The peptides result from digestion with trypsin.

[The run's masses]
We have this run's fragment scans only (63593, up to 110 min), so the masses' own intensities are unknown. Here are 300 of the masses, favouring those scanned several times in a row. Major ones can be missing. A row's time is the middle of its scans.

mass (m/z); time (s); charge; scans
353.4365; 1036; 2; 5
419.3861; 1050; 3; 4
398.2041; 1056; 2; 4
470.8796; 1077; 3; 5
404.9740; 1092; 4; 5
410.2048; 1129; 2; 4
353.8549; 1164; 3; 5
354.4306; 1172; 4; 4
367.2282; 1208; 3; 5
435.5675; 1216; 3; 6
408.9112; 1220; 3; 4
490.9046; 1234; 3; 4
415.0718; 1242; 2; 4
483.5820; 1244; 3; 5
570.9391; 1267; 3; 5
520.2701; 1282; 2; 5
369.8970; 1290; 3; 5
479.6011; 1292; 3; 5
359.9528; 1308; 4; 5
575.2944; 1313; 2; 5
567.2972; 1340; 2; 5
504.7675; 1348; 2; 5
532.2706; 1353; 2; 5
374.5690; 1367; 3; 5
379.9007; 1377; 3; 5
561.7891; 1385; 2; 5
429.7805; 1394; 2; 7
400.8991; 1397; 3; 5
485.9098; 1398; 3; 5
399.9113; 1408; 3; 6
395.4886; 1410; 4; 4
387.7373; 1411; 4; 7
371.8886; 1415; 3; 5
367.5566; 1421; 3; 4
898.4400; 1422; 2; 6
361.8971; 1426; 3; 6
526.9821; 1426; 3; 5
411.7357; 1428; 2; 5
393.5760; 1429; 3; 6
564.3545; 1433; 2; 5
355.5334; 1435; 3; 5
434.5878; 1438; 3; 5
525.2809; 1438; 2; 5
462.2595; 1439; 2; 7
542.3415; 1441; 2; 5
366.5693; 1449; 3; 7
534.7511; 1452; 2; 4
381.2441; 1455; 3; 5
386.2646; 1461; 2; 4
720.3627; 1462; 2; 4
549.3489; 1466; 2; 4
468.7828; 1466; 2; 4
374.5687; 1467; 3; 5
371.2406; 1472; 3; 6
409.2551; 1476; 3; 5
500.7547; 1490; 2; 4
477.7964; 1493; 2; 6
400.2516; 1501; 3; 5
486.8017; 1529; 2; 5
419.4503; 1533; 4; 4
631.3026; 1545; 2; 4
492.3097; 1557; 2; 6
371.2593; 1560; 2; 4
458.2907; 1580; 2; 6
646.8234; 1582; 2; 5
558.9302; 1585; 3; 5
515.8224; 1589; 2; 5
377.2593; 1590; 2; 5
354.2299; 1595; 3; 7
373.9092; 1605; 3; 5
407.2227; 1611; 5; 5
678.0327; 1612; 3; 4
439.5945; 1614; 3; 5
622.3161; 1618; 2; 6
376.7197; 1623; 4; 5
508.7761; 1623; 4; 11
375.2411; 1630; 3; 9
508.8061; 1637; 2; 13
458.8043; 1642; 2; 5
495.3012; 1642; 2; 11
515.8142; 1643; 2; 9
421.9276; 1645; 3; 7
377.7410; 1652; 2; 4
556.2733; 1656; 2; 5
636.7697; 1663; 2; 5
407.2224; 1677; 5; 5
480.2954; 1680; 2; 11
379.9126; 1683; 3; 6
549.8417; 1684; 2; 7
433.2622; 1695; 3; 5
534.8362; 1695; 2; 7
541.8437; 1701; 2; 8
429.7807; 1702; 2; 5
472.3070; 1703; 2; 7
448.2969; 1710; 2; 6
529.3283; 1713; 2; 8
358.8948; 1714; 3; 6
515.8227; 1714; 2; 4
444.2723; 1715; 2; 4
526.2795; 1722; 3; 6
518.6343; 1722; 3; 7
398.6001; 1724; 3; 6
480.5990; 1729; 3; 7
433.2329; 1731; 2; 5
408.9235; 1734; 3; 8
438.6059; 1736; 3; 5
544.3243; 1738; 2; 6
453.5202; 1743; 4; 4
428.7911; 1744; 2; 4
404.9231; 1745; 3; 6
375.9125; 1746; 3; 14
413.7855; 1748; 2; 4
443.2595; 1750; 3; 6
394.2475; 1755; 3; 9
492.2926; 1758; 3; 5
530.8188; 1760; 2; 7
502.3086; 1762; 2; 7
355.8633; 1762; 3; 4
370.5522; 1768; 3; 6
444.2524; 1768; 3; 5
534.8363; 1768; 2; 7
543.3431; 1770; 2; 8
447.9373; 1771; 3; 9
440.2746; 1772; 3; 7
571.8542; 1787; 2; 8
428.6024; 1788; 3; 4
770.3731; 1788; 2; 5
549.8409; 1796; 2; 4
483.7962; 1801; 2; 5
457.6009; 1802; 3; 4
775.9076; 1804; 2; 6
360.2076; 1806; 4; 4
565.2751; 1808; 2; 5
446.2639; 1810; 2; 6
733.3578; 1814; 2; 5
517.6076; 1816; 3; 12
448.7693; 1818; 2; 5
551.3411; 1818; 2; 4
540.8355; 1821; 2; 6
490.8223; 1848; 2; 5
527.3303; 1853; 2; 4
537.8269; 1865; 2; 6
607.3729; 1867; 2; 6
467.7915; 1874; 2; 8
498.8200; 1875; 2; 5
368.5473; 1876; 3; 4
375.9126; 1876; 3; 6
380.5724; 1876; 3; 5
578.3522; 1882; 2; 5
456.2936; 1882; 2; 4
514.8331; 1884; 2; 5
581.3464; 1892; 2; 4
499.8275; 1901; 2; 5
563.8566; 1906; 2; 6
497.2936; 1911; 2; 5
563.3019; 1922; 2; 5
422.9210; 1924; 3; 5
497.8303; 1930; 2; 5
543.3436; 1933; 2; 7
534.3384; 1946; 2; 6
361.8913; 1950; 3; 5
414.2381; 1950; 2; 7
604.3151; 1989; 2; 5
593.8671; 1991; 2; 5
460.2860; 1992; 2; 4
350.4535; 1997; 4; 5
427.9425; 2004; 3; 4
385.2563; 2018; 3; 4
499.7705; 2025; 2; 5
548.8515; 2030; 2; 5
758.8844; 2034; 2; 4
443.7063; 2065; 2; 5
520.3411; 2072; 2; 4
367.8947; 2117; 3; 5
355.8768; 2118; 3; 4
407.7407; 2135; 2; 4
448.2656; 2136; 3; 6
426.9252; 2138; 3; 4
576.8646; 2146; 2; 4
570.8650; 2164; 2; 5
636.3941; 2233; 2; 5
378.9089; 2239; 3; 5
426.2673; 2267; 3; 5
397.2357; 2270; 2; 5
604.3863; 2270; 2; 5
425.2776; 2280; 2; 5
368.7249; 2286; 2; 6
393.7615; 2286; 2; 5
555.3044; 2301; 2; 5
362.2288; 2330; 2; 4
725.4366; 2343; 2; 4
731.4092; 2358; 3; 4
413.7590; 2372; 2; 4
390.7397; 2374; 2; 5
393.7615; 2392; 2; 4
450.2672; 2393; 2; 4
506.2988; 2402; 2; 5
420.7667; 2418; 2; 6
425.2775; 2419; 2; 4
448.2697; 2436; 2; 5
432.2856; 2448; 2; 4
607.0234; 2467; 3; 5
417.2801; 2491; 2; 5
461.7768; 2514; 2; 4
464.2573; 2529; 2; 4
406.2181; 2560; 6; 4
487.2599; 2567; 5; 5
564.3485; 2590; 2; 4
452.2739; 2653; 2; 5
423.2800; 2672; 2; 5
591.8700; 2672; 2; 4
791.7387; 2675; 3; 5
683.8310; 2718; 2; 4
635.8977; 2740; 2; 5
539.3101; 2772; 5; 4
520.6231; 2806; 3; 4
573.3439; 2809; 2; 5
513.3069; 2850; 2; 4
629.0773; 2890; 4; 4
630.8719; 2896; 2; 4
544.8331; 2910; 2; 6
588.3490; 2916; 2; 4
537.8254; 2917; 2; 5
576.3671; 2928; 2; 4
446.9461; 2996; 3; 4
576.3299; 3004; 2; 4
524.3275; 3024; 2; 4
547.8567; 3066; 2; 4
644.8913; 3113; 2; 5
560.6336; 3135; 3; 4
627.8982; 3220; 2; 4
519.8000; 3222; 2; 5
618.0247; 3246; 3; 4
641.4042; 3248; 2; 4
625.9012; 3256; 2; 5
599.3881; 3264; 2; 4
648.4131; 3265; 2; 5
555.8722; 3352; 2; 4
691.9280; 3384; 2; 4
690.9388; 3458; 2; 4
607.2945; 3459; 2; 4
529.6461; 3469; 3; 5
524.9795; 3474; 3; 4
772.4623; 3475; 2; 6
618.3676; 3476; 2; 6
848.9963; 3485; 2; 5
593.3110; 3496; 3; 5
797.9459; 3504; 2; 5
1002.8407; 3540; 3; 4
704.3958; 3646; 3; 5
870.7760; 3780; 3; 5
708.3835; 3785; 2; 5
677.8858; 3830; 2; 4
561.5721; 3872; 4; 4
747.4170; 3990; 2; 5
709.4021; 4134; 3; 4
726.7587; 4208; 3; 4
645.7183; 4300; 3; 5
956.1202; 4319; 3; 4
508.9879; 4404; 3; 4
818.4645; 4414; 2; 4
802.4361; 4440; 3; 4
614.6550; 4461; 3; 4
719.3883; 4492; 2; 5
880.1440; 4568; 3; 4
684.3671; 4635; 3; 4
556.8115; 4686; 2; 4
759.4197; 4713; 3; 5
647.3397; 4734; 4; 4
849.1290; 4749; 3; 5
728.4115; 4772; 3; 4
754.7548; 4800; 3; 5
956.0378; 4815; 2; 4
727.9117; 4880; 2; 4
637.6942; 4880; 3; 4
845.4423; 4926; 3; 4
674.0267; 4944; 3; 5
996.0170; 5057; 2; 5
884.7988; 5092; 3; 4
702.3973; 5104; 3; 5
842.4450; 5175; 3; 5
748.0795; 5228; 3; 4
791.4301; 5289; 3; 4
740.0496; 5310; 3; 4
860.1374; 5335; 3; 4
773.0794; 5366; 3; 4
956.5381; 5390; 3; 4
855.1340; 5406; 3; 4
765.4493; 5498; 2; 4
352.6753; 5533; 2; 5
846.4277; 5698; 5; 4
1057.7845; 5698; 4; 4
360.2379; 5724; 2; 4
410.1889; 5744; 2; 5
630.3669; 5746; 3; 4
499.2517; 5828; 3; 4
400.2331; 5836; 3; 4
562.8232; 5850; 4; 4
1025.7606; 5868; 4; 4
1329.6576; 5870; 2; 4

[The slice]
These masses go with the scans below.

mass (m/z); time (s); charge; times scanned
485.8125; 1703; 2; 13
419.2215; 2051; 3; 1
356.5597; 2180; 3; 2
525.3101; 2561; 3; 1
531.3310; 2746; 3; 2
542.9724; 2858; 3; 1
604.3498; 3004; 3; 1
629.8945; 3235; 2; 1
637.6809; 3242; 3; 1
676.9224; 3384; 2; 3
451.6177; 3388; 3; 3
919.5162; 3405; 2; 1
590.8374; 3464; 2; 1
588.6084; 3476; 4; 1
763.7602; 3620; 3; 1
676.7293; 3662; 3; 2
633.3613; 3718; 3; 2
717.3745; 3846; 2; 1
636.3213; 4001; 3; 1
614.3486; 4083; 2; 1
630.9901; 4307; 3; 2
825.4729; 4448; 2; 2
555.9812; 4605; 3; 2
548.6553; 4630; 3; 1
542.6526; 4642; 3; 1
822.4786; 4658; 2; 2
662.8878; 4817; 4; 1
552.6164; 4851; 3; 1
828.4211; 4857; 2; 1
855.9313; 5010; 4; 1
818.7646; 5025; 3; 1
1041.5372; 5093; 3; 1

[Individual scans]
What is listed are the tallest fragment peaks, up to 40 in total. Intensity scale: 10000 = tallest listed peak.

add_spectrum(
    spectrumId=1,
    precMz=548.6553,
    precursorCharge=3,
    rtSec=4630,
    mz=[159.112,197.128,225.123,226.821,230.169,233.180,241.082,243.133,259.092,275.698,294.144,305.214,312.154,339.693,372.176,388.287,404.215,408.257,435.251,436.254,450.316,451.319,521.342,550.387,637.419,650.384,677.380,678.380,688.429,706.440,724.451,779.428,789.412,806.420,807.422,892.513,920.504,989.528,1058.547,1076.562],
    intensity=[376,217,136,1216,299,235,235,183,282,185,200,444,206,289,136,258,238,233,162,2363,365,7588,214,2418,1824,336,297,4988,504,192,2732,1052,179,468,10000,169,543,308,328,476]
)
Ions assigned: 451.319 [y(1)+], 550.387 [y(2)+], 275.698 [y(2)++], 637.419 [y(3)+], 724.451 [y(4)+], 436.254 [b(1)+], 678.380 [b(3)+], 807.422 [b(4)+], 920.504 [b(5)+], 706.440 [y(4)-H2O+], 789.412 [b(4)-H2O+], 989.528 [b(6)-H2O+], 1076.562 [b(7)-H2O+], 408.257 [a(1)+], 521.342 [a(2)+], 650.384 [a(3)+], 779.428 [a(4)+], 892.513 [a(5)+], 225.123 [LE-H2O internal], 241.082 [EE-H2O internal], 243.133 [LE internal], 259.092 [EE internal], 372.176 [LEE internal], 305.214 [intact tag]
Likeliest peptide: (+304.21)-MLEEISSVK(+304.21) 99%

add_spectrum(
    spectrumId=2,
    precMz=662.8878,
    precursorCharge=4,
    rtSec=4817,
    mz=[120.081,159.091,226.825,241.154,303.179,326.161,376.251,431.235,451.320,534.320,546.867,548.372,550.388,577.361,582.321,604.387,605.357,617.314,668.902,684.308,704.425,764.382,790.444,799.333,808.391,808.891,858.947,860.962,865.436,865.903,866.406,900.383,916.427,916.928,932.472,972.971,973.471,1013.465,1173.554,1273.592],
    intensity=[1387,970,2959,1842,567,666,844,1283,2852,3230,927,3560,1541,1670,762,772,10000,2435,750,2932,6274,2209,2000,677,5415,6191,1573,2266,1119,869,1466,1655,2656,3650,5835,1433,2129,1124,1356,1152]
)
Ions assigned: 451.320 [y(1)+], 550.388 [y(2)+], 546.867 [b(4)++], 668.902 [b(6)++], 790.444 [b(8)++], 120.081 [imm. F]
Likeliest peptide: (+304.21)-IEK(+304.21)IDEQDFTSALVK(+304.21) 90%
Further peaks fit a co-eluting peptide: (+304.21)-ATGAVITDWRPEDPAFWQQR (4+), giving 303.179 [y(2)+], 431.235 [y(3)+], 534.320 [b(3)+], 605.357 [b(4)+], 617.314 [y(4)+], 704.425 [b(5)+], 764.382 [y(5)+], 932.472 [y(7)+], 1273.592 [y(10)+]

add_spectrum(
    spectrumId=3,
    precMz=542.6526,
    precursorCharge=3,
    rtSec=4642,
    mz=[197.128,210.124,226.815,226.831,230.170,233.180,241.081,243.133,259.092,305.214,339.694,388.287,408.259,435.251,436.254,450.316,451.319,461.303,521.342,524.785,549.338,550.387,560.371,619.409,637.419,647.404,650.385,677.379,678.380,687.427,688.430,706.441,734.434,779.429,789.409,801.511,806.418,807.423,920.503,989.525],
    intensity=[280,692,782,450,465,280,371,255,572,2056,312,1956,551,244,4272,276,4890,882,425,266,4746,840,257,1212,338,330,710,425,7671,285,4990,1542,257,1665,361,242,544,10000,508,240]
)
Ions assigned: 451.319 [y(1)+], 550.387 [y(2)+], 637.419 [y(3)+], 706.441 [y(4)+], 436.254 [b(1)+], 549.338 [b(2)+], 678.380 [b(3)+], 807.423 [b(4)+], 920.503 [b(5)+], 989.525 [b(6)+], 619.409 [y(3)-H2O+], 688.430 [y(4)-H2O+], 801.511 [y(5)-H2O+], 789.409 [b(4)-H2O+], 408.259 [a(1)+], 521.342 [a(2)+], 650.385 [a(3)+], 779.429 [a(4)+], 241.081 [EE-H2O internal], 243.133 [LE internal], 259.092 [EE internal], 305.214 [intact tag]
Likeliest peptide: (+304.21)-MLEEIS(-18.01)SVK(+304.21) 50% or (+304.21)-MLEEISS(-18.01)VK(+304.21) 40%
Localization is not certain.

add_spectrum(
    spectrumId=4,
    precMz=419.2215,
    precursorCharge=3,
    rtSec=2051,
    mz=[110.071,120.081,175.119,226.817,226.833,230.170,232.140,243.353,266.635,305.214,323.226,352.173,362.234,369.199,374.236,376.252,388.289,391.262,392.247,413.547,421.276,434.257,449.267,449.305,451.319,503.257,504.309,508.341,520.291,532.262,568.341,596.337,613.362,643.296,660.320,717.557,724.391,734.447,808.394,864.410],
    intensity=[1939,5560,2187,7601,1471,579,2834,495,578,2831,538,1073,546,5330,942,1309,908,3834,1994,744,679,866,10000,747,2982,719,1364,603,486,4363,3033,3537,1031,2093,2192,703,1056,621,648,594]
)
Ions assigned: 175.119 [y(1)+], 232.140 [y(2)+], 369.199 [y(3)+], 532.262 [y(4)+], 266.635 [y(4)++], 660.320 [y(5)+], 864.410 [y(7)+], 392.247 [b(1)+], 449.267 [b(2)+], 596.337 [b(3)+], 724.391 [b(4)+], 352.173 [y(3)-NH3+], 643.296 [y(5)-NH3+], 421.276 [a(2)+], 568.341 [a(3)+], 413.547 [precursor-NH3+++], 110.071 [imm. H], 120.081 [imm. F], 305.214 [intact tag]
Likeliest peptide: (+304.21)-SGFQYHGR 99%

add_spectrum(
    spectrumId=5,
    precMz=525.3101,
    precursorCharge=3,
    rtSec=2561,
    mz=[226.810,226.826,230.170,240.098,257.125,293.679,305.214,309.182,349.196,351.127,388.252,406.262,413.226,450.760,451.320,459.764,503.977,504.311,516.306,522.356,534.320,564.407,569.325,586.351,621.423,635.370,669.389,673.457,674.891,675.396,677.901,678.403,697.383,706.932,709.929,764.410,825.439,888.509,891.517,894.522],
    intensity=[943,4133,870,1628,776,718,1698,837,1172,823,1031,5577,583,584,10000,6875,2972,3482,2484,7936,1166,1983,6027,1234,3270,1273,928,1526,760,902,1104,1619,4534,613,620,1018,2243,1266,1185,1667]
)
Ions assigned: 451.320 [y(1)+], 522.356 [y(2)+], 621.423 [y(3)+], 406.262 [b(1)+], 569.325 [b(2)+], 697.383 [b(3)+], 825.439 [b(4)+], 669.389 [a(3)+], 257.125 [QQ internal], 305.214 [intact tag]
Likeliest peptide: (+304.21)-TYQQQVAK(+304.21) 99%

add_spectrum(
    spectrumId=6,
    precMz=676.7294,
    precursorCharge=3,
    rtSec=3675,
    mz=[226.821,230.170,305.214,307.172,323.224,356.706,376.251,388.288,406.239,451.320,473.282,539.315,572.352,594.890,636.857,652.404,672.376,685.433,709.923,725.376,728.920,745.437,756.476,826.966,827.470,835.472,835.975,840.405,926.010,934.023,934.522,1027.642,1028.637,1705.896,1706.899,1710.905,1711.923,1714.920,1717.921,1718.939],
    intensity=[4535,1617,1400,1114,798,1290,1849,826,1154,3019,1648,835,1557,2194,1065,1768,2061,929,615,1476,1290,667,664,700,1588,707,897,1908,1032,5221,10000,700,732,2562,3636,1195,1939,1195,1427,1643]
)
Ions assigned: 473.282 [y(5)+], 572.352 [y(6)+], 685.433 [y(7)+], 756.476 [y(8)+], 594.890 [y(9)++], 652.404 [y(10)++], 709.923 [y(11)++], 745.437 [y(12)++], 826.966 [y(13)++], 376.251 [b(1)+], 539.315 [b(2)+], 725.376 [b(4)+], 840.405 [b(5)+], 636.857 [b(6)++], 672.376 [b(7)++], 728.920 [b(8)++], 835.472 [b(11)++], 305.214 [intact tag], 835.975 [b(11)++ 13C]
Likeliest peptide: (+304.21)-AYADDK(+304.21)AIVGGIAR 99%

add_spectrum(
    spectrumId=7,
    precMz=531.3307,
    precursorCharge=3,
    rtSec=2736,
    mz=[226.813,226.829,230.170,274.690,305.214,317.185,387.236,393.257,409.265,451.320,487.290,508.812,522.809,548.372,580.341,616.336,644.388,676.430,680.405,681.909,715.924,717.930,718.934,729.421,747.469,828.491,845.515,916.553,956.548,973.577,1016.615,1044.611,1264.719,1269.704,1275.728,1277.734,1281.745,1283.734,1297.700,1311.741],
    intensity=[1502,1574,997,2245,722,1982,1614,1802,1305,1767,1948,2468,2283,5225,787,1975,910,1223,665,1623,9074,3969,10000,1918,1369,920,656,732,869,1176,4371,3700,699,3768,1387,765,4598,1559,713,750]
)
Ions assigned: 451.320 [y(1)+], 548.372 [y(2)+], 274.690 [y(2)++], 676.430 [y(4)+], 747.469 [y(5)+], 317.185 [b(3)++], 845.515 [b(5)+], 916.553 [b(6)+], 973.577 [b(7)+], 487.290 [b(7)++], 1044.611 [b(8)+], 522.809 [b(8)++], 616.336 [b(3)-NH3+], 729.421 [b(4)-NH3+], 828.491 [b(5)-NH3+], 956.548 [b(7)-NH3+], 1016.615 [a(8)+], 305.214 [intact tag]
Likeliest peptide: (+304.21)-GRDLVAGAPK(+304.21) 99%

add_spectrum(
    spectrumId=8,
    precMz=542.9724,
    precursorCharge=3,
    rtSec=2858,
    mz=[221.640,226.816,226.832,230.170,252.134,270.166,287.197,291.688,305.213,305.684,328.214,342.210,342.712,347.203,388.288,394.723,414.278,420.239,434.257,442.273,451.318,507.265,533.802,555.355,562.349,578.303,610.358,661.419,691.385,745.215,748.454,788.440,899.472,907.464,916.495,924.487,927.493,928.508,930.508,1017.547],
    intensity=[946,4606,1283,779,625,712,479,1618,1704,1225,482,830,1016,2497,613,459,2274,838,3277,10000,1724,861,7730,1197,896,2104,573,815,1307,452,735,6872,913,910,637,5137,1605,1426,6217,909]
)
Ions assigned: 507.265 [y(4)+], 578.303 [y(5)+], 691.385 [y(6)+], 788.440 [y(7)+], 394.723 [y(7)++], 916.495 [y(8)+], 1017.547 [y(9)+], 442.273 [b(1)+], 221.640 [b(1)++], 270.166 [b(2)++], 610.358 [b(3)+], 305.684 [b(3)++], 420.239 [b(5)++], 899.472 [y(8)-NH3+], 347.203 [b(4)-H2O++], 414.278 [a(1)+], 305.213 [intact tag]
Likeliest peptide: (+304.21)-HPATQPLAGFQR 99%

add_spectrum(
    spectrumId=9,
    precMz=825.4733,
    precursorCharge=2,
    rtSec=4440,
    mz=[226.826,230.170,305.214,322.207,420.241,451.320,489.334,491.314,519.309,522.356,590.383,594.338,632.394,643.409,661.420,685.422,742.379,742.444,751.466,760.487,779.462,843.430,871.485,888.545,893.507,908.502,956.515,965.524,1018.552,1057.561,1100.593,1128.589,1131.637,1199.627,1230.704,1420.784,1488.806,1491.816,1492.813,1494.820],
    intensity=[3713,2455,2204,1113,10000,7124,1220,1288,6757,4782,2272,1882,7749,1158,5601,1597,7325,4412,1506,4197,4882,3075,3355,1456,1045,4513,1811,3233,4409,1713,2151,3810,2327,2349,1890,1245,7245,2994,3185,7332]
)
Ions assigned: 451.320 [y(1)+], 522.356 [y(2)+], 685.422 [y(3)+], 742.444 [y(4)+], 871.485 [y(5)+], 1018.552 [y(6)+], 1131.637 [y(7)+], 1230.704 [y(8)+], 420.241 [b(1)+], 519.309 [b(2)+], 632.394 [b(3)+], 779.462 [b(4)+], 908.502 [b(5)+], 965.524 [b(6)+], 1128.589 [b(7)+], 1199.627 [b(8)+], 491.314 [a(2)+], 751.466 [a(4)+], 1100.593 [a(7)+], 305.214 [intact tag]
Likeliest peptide: (+304.21)-DVLFEGYAK(+304.21) 99%

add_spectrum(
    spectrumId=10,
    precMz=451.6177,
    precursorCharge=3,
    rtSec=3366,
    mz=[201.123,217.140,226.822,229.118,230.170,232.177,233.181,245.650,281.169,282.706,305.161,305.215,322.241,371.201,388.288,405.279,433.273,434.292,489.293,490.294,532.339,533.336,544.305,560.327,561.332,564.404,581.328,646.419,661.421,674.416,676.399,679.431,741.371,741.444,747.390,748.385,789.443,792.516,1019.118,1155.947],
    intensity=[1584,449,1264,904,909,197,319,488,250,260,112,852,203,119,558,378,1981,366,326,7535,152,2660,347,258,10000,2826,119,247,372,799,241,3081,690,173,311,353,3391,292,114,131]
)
Ions assigned: 564.404 [y(2)+], 282.706 [y(2)++], 679.431 [y(3)+], 792.516 [y(4)+], 433.273 [b(1)+], 490.294 [b(2)+], 561.332 [b(3)+], 674.416 [b(4)+], 789.443 [b(5)+], 434.292 [y(1)-NH3+], 661.421 [y(3)-H2O+], 544.305 [b(3)-NH3+], 405.279 [a(1)+], 533.336 [a(3)+], 646.419 [a(4)+], 201.123 [ID-CO internal], 229.118 [ID internal], 305.215 [intact tag]
Likeliest peptide: (+304.21)-QGAIDLK(+304.21) 99%

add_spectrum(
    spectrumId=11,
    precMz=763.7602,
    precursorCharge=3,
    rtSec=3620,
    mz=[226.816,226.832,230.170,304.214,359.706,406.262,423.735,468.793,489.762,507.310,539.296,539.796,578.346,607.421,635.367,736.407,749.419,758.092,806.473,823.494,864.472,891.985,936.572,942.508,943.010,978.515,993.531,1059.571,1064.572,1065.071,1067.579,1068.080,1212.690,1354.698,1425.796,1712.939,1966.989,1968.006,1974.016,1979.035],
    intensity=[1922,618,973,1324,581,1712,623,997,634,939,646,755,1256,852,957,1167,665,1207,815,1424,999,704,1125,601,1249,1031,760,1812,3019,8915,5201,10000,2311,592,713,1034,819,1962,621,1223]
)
Ions assigned: 607.421 [y(2)+], 304.214 [y(2)++], 823.494 [y(4)+], 936.572 [y(5)+], 468.793 [y(5)++], 1212.690 [y(7)+], 1425.796 [y(9)+], 891.985 [y(13)++], 942.508 [y(14)++], 406.262 [b(1)+], 507.310 [b(2)+], 578.346 [b(3)+], 635.367 [b(4)+], 864.472 [b(6)+], 978.515 [b(7)+], 806.473 [y(4)-NH3+], 1059.571 [b(8)-H2O+], 758.092 [precursor-NH3+++], 943.010 [y(14)++ 13C]
Likeliest peptide: (+304.21)-TTAGTQNVFEISEK(+304.21)R 99%

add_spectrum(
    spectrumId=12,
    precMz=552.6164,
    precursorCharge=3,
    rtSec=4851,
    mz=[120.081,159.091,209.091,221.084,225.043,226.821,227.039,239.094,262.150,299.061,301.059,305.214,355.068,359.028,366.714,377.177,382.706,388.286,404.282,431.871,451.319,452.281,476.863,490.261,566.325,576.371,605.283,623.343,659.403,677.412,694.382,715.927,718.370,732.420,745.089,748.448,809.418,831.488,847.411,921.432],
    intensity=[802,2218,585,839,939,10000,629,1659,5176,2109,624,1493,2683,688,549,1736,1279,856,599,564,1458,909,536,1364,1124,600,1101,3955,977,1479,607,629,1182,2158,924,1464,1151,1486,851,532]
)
Ions assigned: 262.150 [y(2)+], 377.177 [y(3)+], 490.261 [y(4)+], 605.283 [y(5)+], 718.370 [y(6)+], 847.411 [y(7)+], 452.281 [b(1)+], 566.325 [b(2)+], 623.343 [b(3)+], 809.418 [b(4)+], 921.432 [b(5)-NH3+], 120.081 [imm. F], 159.091 [imm. W], 305.214 [intact tag]
Likeliest peptide: (+304.21)-FNGWELDIN(+0.98)SR 99%

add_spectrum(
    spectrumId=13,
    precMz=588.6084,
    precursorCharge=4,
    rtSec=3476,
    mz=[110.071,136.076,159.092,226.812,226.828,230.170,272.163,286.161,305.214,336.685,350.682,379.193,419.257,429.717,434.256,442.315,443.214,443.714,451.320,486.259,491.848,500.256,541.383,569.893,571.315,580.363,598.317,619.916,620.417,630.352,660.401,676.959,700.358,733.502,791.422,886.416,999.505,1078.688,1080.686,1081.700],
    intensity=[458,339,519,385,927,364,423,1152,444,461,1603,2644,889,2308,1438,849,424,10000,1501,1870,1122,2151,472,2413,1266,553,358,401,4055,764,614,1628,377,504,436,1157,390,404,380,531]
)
Ions assigned: 451.320 [y(1)+], 442.315 [y(2)++], 491.848 [y(3)++], 541.383 [y(4)++], 569.893 [y(5)++], 620.417 [y(6)++], 676.959 [y(7)++], 733.502 [y(8)++], 434.256 [b(1)+], 571.315 [b(2)+], 286.161 [b(2)++], 700.358 [b(3)+], 350.682 [b(3)++], 379.193 [b(4)++], 886.416 [b(5)+], 443.714 [b(5)++], 999.505 [b(6)+], 500.256 [b(6)++], 598.317 [b(8)-H2O++], 272.163 [ITG internal], 110.071 [imm. H], 305.214 [intact tag]
Likeliest peptide: (+304.21)-EHEGEIITGVVK(+304.21)K(+304.21) 99%

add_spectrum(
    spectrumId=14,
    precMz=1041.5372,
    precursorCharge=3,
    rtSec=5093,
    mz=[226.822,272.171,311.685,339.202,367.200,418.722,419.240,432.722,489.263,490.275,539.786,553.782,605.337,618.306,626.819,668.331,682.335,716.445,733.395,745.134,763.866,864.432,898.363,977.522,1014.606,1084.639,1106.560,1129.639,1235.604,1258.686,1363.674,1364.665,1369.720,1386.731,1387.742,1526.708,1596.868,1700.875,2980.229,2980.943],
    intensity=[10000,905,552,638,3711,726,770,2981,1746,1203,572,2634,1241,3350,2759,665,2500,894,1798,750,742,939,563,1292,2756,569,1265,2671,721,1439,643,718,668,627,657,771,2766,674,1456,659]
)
Ions assigned: 272.171 [y(2)+], 419.240 [y(3)+], 490.275 [y(4)+], 716.445 [y(6)+], 1014.606 [y(9)+], 1129.639 [y(10)+], 1258.686 [y(11)+], 1386.731 [y(12)+], 1596.868 [y(14)+], 605.337 [b(2)+], 733.395 [b(3)+], 367.200 [b(3)++], 864.432 [b(4)+], 432.722 [b(4)++], 977.522 [b(5)+], 489.263 [b(5)++], 1106.560 [b(6)+], 553.782 [b(6)++], 1235.604 [b(7)+], 618.306 [b(7)++], 1363.674 [b(8)+], 682.335 [b(8)++], 763.866 [b(9)++], 1369.720 [y(12)-NH3+], 339.202 [PLQ internal], 1387.742 [y(12)+ 13C]
Likeliest peptide: (+304.21)-YHQMLEEQYPLQEN(+0.98)GQILLAFPR 99%

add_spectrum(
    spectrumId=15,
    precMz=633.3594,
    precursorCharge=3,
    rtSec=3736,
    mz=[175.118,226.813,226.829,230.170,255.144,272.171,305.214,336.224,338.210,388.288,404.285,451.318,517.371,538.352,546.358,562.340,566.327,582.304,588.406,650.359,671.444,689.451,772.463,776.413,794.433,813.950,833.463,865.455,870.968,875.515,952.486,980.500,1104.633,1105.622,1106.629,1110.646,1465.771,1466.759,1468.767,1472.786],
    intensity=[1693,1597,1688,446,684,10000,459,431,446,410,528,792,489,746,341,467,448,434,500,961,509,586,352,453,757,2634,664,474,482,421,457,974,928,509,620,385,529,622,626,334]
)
Ions assigned: 175.118 [y(1)+], 272.171 [y(2)+], 1104.633 [y(7)+], 566.327 [b(2)+], 794.433 [b(4)+], 980.500 [b(6)+], 813.950 [b(9)++], 255.144 [y(2)-NH3+], 305.214 [intact tag]
Likeliest peptide: (+304.21)-FNIDADK(+304.21)VN(+0.98)PR 99%

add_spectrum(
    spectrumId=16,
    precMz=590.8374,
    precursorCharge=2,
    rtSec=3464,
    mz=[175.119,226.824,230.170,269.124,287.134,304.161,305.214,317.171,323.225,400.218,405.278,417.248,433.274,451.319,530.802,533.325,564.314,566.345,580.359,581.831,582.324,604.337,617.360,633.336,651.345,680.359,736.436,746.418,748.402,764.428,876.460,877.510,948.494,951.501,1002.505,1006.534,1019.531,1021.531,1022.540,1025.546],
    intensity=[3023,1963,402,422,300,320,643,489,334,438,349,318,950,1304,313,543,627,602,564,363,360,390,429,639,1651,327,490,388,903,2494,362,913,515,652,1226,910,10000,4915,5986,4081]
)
Ions assigned: 175.119 [y(1)+], 304.161 [y(2)+], 417.248 [y(3)+], 617.360 [y(5)+], 748.402 [y(6)+], 433.274 [b(1)+], 564.314 [b(2)+], 651.345 [b(3)+], 764.428 [b(4)+], 877.510 [b(5)+], 287.134 [y(2)-NH3+], 400.218 [y(3)-NH3+], 633.336 [b(3)-H2O+], 746.418 [b(4)-H2O+], 405.278 [a(1)+], 736.436 [a(4)+], 581.831 [precursor-H2O++], 582.324 [precursor-NH3++], 305.214 [intact tag]
Likeliest peptide: (+304.21)-QMSLLER 99%

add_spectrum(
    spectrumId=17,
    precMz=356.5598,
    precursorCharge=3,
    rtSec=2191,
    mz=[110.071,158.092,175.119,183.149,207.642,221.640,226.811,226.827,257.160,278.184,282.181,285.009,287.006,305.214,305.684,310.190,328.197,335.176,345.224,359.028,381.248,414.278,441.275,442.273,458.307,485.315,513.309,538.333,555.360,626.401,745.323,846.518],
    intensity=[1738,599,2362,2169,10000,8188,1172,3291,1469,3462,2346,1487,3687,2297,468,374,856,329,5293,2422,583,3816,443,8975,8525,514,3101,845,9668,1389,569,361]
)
Ions assigned: 175.119 [y(1)+], 345.224 [y(3)+], 458.307 [y(4)+], 555.360 [y(5)+], 278.184 [y(5)++], 626.401 [y(6)+], 442.273 [b(1)+], 221.640 [b(1)++], 513.309 [b(2)+], 257.160 [b(2)++], 305.684 [b(3)++], 158.092 [y(1)-NH3+], 328.197 [y(3)-NH3+], 538.333 [y(5)-NH3+], 414.278 [a(1)+], 485.315 [a(2)+], 282.181 [APL internal], 381.248 [PLAV internal], 110.071 [imm. H], 305.214 [intact tag]
Likeliest peptide: (+304.21)-HAPLAVR 99%

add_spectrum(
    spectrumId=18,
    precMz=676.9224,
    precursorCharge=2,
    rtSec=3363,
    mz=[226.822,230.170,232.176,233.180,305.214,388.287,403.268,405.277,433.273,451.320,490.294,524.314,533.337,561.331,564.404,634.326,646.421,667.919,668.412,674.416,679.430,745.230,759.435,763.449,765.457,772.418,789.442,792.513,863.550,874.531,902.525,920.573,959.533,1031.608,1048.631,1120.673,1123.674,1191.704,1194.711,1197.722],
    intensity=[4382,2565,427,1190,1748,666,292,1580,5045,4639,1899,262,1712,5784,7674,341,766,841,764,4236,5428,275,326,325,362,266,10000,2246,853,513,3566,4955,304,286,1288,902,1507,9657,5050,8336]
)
Same neutral mass as scan 10, at another charge and at about the same time. The peaks in common include scan 10's b(1)+, b(2)+, b(3)+, b(4)+, b(5)+, y(2)+, y(3)+ and y(4)+.
Ions assigned: 451.320 [y(1)+], 564.404 [y(2)+], 679.430 [y(3)+], 792.513 [y(4)+], 863.550 [y(5)+], 920.573 [y(6)+], 433.273 [b(1)+], 490.294 [b(2)+], 561.331 [b(3)+], 674.416 [b(4)+], 789.442 [b(5)+], 902.525 [b(6)+], 772.418 [b(5)-NH3+], 405.277 [a(1)+], 533.337 [a(3)+], 646.421 [a(4)+], 874.531 [a(6)+], 667.919 [precursor-H2O++], 668.412 [precursor-NH3++], 305.214 [intact tag]
Likeliest peptide: (+304.21)-QGAIDLK(+304.21) 99%

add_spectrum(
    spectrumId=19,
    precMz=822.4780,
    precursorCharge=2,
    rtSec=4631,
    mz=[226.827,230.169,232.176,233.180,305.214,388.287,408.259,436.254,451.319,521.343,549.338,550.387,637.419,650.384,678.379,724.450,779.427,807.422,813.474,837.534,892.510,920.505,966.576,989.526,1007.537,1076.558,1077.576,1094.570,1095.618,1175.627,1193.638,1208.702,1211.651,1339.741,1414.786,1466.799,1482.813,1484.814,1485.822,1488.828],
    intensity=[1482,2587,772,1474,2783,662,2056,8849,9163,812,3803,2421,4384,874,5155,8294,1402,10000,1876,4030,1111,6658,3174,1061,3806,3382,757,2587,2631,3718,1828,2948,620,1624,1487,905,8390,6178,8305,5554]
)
The same neutral mass as scan 1, at another charge and at about the same time. The peaks in common include scan 1's b(1)+, b(3)+, b(4)+, b(5)+, y(1)+, y(2)+, y(3)+ and y(4)+.
Ions assigned: 451.319 [y(1)+], 550.387 [y(2)+], 637.419 [y(3)+], 724.450 [y(4)+], 837.534 [y(5)+], 966.576 [y(6)+], 1095.618 [y(7)+], 1208.702 [y(8)+], 436.254 [b(1)+], 549.338 [b(2)+], 678.379 [b(3)+], 807.422 [b(4)+], 920.505 [b(5)+], 1007.537 [b(6)+], 1094.570 [b(7)+], 1193.638 [b(8)+], 989.526 [b(6)-H2O+], 1076.558 [b(7)-H2O+], 1175.627 [b(8)-H2O+], 408.259 [a(1)+], 521.343 [a(2)+], 650.384 [a(3)+], 779.427 [a(4)+], 892.510 [a(5)+], 813.474 [precursor-H2O++], 305.214 [intact tag]
Likeliest peptide: (+304.21)-MLEEISSVK(+304.21) 99%

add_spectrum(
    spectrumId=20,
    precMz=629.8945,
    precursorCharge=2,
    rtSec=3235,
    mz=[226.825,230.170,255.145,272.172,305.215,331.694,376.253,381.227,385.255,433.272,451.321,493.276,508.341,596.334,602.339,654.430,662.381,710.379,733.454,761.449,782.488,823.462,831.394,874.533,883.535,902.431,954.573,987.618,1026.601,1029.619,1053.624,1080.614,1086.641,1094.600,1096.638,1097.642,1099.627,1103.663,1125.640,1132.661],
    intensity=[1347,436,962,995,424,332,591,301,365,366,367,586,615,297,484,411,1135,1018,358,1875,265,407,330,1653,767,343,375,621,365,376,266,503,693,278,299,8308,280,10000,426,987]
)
Ions assigned: 272.172 [y(2)+], 385.255 [y(3)+], 654.430 [y(6)+], 782.488 [y(7)+], 883.535 [y(8)+], 376.253 [b(1)+], 662.381 [b(4)+], 761.449 [b(5)+], 874.533 [b(6)+], 987.618 [b(7)+], 255.145 [y(2)-NH3+], 733.454 [a(5)+], 305.215 [intact tag]
Likeliest peptide: (+304.21)-ATQGVIIPR 99%

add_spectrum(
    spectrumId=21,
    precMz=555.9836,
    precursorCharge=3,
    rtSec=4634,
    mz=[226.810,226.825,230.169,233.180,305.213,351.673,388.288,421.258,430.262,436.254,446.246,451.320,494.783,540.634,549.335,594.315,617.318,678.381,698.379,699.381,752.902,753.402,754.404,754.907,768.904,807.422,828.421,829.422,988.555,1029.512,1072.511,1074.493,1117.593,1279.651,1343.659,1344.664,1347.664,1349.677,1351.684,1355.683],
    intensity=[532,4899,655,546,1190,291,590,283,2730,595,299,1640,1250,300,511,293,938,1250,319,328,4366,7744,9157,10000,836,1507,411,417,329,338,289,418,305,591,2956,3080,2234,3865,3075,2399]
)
Ions assigned: none
Likeliest peptide: no confident match

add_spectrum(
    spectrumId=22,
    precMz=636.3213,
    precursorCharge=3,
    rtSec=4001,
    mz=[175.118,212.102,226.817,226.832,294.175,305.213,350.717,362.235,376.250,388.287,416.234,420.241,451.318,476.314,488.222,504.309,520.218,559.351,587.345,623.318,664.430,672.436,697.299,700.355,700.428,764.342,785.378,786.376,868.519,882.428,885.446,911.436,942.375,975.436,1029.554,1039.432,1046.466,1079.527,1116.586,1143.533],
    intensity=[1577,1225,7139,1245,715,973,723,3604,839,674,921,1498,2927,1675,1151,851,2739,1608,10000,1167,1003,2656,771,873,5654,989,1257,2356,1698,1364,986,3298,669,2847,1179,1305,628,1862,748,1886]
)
Ions assigned: 175.118 [y(1)+], 697.299 [y(5)+], 942.375 [y(7)+], 1039.432 [y(8)+], 520.218 [y(8)++], 362.235 [b(1)+], 587.345 [b(3)+], 700.428 [b(4)+], 868.519 [b(6)+], 764.342 [y(6)-CH4SO+], 975.436 [y(8)-CH4SO+], 488.222 [y(8)-CH4SO++], 1046.466 [y(9)-CH4SO+], 559.351 [a(3)+], 672.436 [a(4)+], 305.213 [intact tag]
Likeliest peptide: (+304.21)-GPQLPAPNMLM(+15.99)M(+15.99)DR 90%

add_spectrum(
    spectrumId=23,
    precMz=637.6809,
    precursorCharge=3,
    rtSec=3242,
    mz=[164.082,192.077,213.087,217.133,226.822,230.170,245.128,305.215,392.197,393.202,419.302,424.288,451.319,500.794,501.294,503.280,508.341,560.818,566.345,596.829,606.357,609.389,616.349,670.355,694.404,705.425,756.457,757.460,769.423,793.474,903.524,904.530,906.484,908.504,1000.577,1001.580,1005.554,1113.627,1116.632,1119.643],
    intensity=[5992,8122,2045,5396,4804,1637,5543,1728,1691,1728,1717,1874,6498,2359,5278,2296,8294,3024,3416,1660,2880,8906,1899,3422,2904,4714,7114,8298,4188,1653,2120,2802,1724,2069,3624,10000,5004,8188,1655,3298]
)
Ions assigned: 451.319 [y(1)+], 566.345 [y(2)+], 694.404 [y(3)+], 793.474 [y(4)+], 908.504 [y(5)+], 1005.554 [y(6)+], 503.280 [y(6)++], 670.355 [b(3)+], 769.423 [b(4)+], 906.484 [b(5)+], 606.357 [b(3)-CH4SO+], 705.425 [b(4)-CH4SO+], 424.288 [a(1)+], 616.349 [precursor-CH4SO+++], 305.215 [intact tag]
Likeliest peptide: (+304.21)-FM(+15.99)AVHPDVQDK(+304.21) 99%

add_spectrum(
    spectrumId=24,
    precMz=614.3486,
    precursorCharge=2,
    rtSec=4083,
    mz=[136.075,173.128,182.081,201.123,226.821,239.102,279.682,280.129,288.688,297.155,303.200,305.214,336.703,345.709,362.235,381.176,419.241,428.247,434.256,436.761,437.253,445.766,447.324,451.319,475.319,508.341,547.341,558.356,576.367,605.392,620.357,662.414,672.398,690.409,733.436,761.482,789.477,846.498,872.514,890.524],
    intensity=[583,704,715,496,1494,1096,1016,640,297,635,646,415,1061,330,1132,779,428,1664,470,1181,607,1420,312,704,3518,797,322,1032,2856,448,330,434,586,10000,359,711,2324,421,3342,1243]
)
Ions assigned: 182.081 [y(1)+], 239.102 [y(2)+], 362.235 [b(1)+], 475.319 [b(2)+], 576.367 [b(3)+], 690.409 [b(4)+], 789.477 [b(5)+], 890.524 [b(6)+], 558.356 [b(3)-H2O+], 672.398 [b(4)-H2O+], 872.514 [b(6)-H2O+], 447.324 [a(2)+], 662.414 [a(4)+], 761.482 [a(5)+], 173.128 [VT-CO internal], 201.123 [VT internal], 428.247 [LTNV internal], 136.075 [imm. Y], 305.214 [intact tag]
Likeliest peptide: (+304.21)-GLTNVTVGY 99%

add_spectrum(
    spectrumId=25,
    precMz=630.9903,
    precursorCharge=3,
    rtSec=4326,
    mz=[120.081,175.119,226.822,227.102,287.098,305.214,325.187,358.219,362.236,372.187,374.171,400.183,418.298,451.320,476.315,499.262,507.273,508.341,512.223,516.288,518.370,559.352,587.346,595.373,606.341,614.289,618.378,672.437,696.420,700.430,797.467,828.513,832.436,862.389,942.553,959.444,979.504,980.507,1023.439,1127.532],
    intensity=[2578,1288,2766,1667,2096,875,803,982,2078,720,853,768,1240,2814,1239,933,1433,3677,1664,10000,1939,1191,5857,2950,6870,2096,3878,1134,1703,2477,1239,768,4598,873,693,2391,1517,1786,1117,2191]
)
Ions assigned: 175.119 [y(1)+], 1023.439 [y(8)+], 512.223 [y(8)++], 362.236 [b(1)+], 587.346 [b(3)+], 700.430 [b(4)+], 862.389 [y(7)-CH4SO+], 959.444 [y(8)-CH4SO+], 1127.532 [y(10)-CH4SO+], 559.352 [a(3)+], 672.437 [a(4)+], 305.214 [intact tag]
Likeliest peptide: (+304.21)-GPQLPAPNMLM(+15.99)MDR 35% or (+304.21)-GPQLPAPNMLMM(+15.99)DR 30% or (+304.21)-GPQLPAPNM(+15.99)LMMDR 25%
Localization is not certain.

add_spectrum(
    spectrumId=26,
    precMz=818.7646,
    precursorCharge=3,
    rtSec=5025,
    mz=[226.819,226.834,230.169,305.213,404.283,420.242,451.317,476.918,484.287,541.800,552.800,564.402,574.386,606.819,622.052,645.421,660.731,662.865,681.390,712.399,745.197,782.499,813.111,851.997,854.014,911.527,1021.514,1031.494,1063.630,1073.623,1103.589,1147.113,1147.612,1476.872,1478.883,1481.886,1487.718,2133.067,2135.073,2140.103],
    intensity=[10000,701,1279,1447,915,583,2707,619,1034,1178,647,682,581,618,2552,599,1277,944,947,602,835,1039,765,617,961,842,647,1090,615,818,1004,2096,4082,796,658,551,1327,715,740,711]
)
Ions assigned: 1031.494 [y(9)+], 1487.718 [y(13)+], 420.242 [b(1)+], 484.287 [b(3)++], 541.800 [b(4)++], 662.865 [b(6)++], 712.399 [b(7)++], 305.213 [intact tag]
Likeliest peptide: (+304.21)-DK(+304.21)N(+0.98)DEIVSMLGASYFR 80%

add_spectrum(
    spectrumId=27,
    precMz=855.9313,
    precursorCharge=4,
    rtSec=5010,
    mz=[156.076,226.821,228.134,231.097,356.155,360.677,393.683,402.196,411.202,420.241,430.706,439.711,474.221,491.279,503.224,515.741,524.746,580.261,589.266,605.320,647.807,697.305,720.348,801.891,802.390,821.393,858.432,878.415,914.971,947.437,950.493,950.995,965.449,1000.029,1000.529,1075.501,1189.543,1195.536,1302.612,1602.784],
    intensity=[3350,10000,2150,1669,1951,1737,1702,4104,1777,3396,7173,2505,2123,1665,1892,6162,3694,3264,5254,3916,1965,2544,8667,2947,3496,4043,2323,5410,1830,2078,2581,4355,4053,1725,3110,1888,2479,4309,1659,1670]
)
Ions assigned: 156.076 [y(1)+], 356.155 [y(3)+], 503.224 [y(4)+], 697.305 [y(6)+], 1075.501 [y(9)+], 1189.543 [y(10)+], 1602.784 [y(14)+], 801.891 [y(14)++], 858.432 [y(15)++], 914.971 [y(16)++], 950.493 [y(17)++], 1000.029 [y(18)++], 420.241 [b(1)+], 491.279 [b(2)+], 605.320 [b(3)+], 720.348 [b(4)+], 821.393 [b(5)+], 878.415 [b(6)+], 965.449 [b(7)+], 1195.536 [b(9)+], 947.437 [b(7)-H2O+], 228.134 [VQ internal], 231.097 [TE internal], 802.390 [y(14)++ 13C], 950.995 [y(17)++ 13C], 1000.529 [y(18)++ 13C]
Likeliest peptide: (+304.21)-DANDTGSTEVQVALLTAQINHLQGHFAEH 99%

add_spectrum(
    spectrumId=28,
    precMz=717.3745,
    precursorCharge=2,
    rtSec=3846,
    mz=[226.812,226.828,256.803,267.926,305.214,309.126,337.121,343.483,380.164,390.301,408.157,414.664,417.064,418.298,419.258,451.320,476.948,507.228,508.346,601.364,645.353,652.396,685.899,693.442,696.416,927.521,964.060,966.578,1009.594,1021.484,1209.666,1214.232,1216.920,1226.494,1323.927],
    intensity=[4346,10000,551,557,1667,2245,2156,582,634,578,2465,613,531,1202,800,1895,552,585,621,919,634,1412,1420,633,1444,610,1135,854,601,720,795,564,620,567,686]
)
Ions assigned: 451.320 [y(1)+], 508.346 [y(2)+], 652.396 [y(4)+], 927.521 [y(6)+], 337.121 [b(2)+], 408.157 [b(3)+], 507.228 [b(4)+], 309.126 [a(2)+], 380.164 [a(3)+], 305.214 [intact tag]
Likeliest peptide: (+42.01)-MYAVFQSGGK(+304.21) 99%

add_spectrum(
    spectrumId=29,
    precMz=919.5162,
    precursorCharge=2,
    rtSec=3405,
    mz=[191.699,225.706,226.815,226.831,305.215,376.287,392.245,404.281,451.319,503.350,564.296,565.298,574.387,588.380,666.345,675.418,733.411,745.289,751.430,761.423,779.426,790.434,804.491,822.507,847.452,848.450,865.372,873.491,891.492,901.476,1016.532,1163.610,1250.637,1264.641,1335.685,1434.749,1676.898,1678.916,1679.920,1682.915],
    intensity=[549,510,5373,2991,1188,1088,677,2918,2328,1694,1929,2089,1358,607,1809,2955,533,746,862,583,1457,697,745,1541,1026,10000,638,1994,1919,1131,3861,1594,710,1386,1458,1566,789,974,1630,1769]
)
Ions assigned: 451.319 [y(1)+], 588.380 [y(2)+], 675.418 [y(3)+], 790.434 [y(4)+], 1016.532 [y(6)+], 1264.641 [y(8)+], 1335.685 [y(9)+], 1434.749 [y(10)+], 404.281 [b(1)+], 503.350 [b(2)+], 574.387 [b(3)+], 822.507 [b(5)+], 1163.610 [b(8)+], 1250.637 [b(9)+], 901.476 [y(5)-H2O+], 804.491 [b(5)-H2O+], 376.287 [a(1)+], 305.215 [intact tag]
Likeliest peptide: (+304.21)-VVATFPEDSHK(+304.21) 99%

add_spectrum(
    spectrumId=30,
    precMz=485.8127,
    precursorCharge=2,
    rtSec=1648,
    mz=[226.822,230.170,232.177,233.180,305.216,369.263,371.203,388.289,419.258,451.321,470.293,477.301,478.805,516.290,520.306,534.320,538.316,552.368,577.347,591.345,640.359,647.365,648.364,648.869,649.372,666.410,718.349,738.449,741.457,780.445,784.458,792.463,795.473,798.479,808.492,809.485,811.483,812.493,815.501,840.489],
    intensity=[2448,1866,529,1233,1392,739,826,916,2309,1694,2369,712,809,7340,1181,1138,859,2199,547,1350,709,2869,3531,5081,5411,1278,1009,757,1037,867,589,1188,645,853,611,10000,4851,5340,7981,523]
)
Ions assigned: none
Likeliest peptide: no confident match

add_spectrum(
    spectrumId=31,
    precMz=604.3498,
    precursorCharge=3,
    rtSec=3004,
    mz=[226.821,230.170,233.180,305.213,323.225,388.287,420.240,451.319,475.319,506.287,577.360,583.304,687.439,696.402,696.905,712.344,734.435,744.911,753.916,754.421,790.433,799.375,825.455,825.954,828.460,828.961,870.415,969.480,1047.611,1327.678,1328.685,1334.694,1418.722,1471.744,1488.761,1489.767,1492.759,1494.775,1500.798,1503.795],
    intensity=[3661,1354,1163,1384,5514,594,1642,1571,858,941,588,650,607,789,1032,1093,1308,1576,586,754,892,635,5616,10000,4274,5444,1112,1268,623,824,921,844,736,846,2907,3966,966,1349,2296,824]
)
Ions assigned: 451.319 [y(1)+], 696.402 [y(6)++], 420.240 [b(1)+], 583.304 [b(2)+], 712.344 [b(3)+], 305.213 [intact tag], 696.905 [y(6)++ 13C]
Likeliest peptide: (+304.21)-DYEESK(+304.21)K(+304.21) 50%

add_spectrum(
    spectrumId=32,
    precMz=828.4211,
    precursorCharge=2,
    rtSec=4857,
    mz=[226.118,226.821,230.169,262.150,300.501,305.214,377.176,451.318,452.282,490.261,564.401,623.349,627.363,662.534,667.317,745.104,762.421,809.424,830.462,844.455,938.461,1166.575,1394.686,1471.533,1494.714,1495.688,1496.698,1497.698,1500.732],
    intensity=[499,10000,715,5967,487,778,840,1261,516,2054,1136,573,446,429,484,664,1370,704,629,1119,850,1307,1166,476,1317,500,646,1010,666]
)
Same neutral mass as scan 12, at another charge and at about the same time. Shared peaks include that scan's b(1)+, b(3)+, b(4)+, y(2)+, y(3)+ and y(4)+.
Ions assigned: 262.150 [y(2)+], 377.176 [y(3)+], 490.261 [y(4)+], 452.282 [b(1)+], 623.349 [b(3)+], 809.424 [b(4)+], 938.461 [b(5)+], 1166.575 [b(7)+], 1394.686 [b(9)+], 305.214 [intact tag]
Likeliest peptide: (+304.21)-FNGWELDIN(+0.98)SR 99%

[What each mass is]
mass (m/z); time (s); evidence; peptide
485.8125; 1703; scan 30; no label
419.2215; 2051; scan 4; (+304.21)-SGFQYHGR
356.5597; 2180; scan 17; (+304.21)-HAPLAVR
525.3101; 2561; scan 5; (+304.21)-TYQQQVAK(+304.21)
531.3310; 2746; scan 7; (+304.21)-GRDLVAGAPK(+304.21)
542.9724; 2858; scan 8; (+304.21)-HPATQPLAGFQR
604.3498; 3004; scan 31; (+304.21)-DYEESK(+304.21)K(+304.21) (uncertain)
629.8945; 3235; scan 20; (+304.21)-ATQGVIIPR
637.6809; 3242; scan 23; (+304.21)-FM(+15.99)AVHPDVQDK(+304.21)
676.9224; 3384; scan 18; (+304.21)-QGAIDLK(+304.21)
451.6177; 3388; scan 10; (+304.21)-QGAIDLK(+304.21)
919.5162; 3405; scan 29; (+304.21)-VVATFPEDSHK(+304.21)
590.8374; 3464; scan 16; (+304.21)-QMSLLER
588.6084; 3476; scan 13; (+304.21)-EHEGEIITGVVK(+304.21)K(+304.21)
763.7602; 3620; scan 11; (+304.21)-TTAGTQNVFEISEK(+304.21)R
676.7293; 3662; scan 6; (+304.21)-AYADDK(+304.21)AIVGGIAR
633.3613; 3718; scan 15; (+304.21)-FNIDADK(+304.21)VN(+0.98)PR
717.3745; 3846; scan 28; (+42.01)-MYAVFQSGGK(+304.21)
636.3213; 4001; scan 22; (+304.21)-GPQLPAPNMLM(+15.99)M(+15.99)DR
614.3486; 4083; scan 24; (+304.21)-GLTNVTVGY
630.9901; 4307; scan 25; (+304.21)-GPQLPAPNMLM(+15.99)MDR (site uncertain)
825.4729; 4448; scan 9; (+304.21)-DVLFEGYAK(+304.21)
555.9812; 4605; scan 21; no label
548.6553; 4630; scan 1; (+304.21)-MLEEISSVK(+304.21)
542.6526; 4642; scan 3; (+304.21)-MLEEIS(-18.01)SVK(+304.21) (site uncertain)
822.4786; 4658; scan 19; (+304.21)-MLEEISSVK(+304.21)
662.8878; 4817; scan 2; (+304.21)-IEK(+304.21)IDEQDFTSALVK(+304.21)
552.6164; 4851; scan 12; (+304.21)-FNGWELDIN(+0.98)SR
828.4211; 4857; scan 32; (+304.21)-FNGWELDIN(+0.98)SR
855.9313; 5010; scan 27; (+304.21)-DANDTGSTEVQVALLTAQINHLQGHFAEH
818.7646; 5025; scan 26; (+304.21)-DK(+304.21)N(+0.98)DEIVSMLGASYFR (uncertain)
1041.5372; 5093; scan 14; (+304.21)-YHQMLEEQYPLQEN(+0.98)GQILLAFPR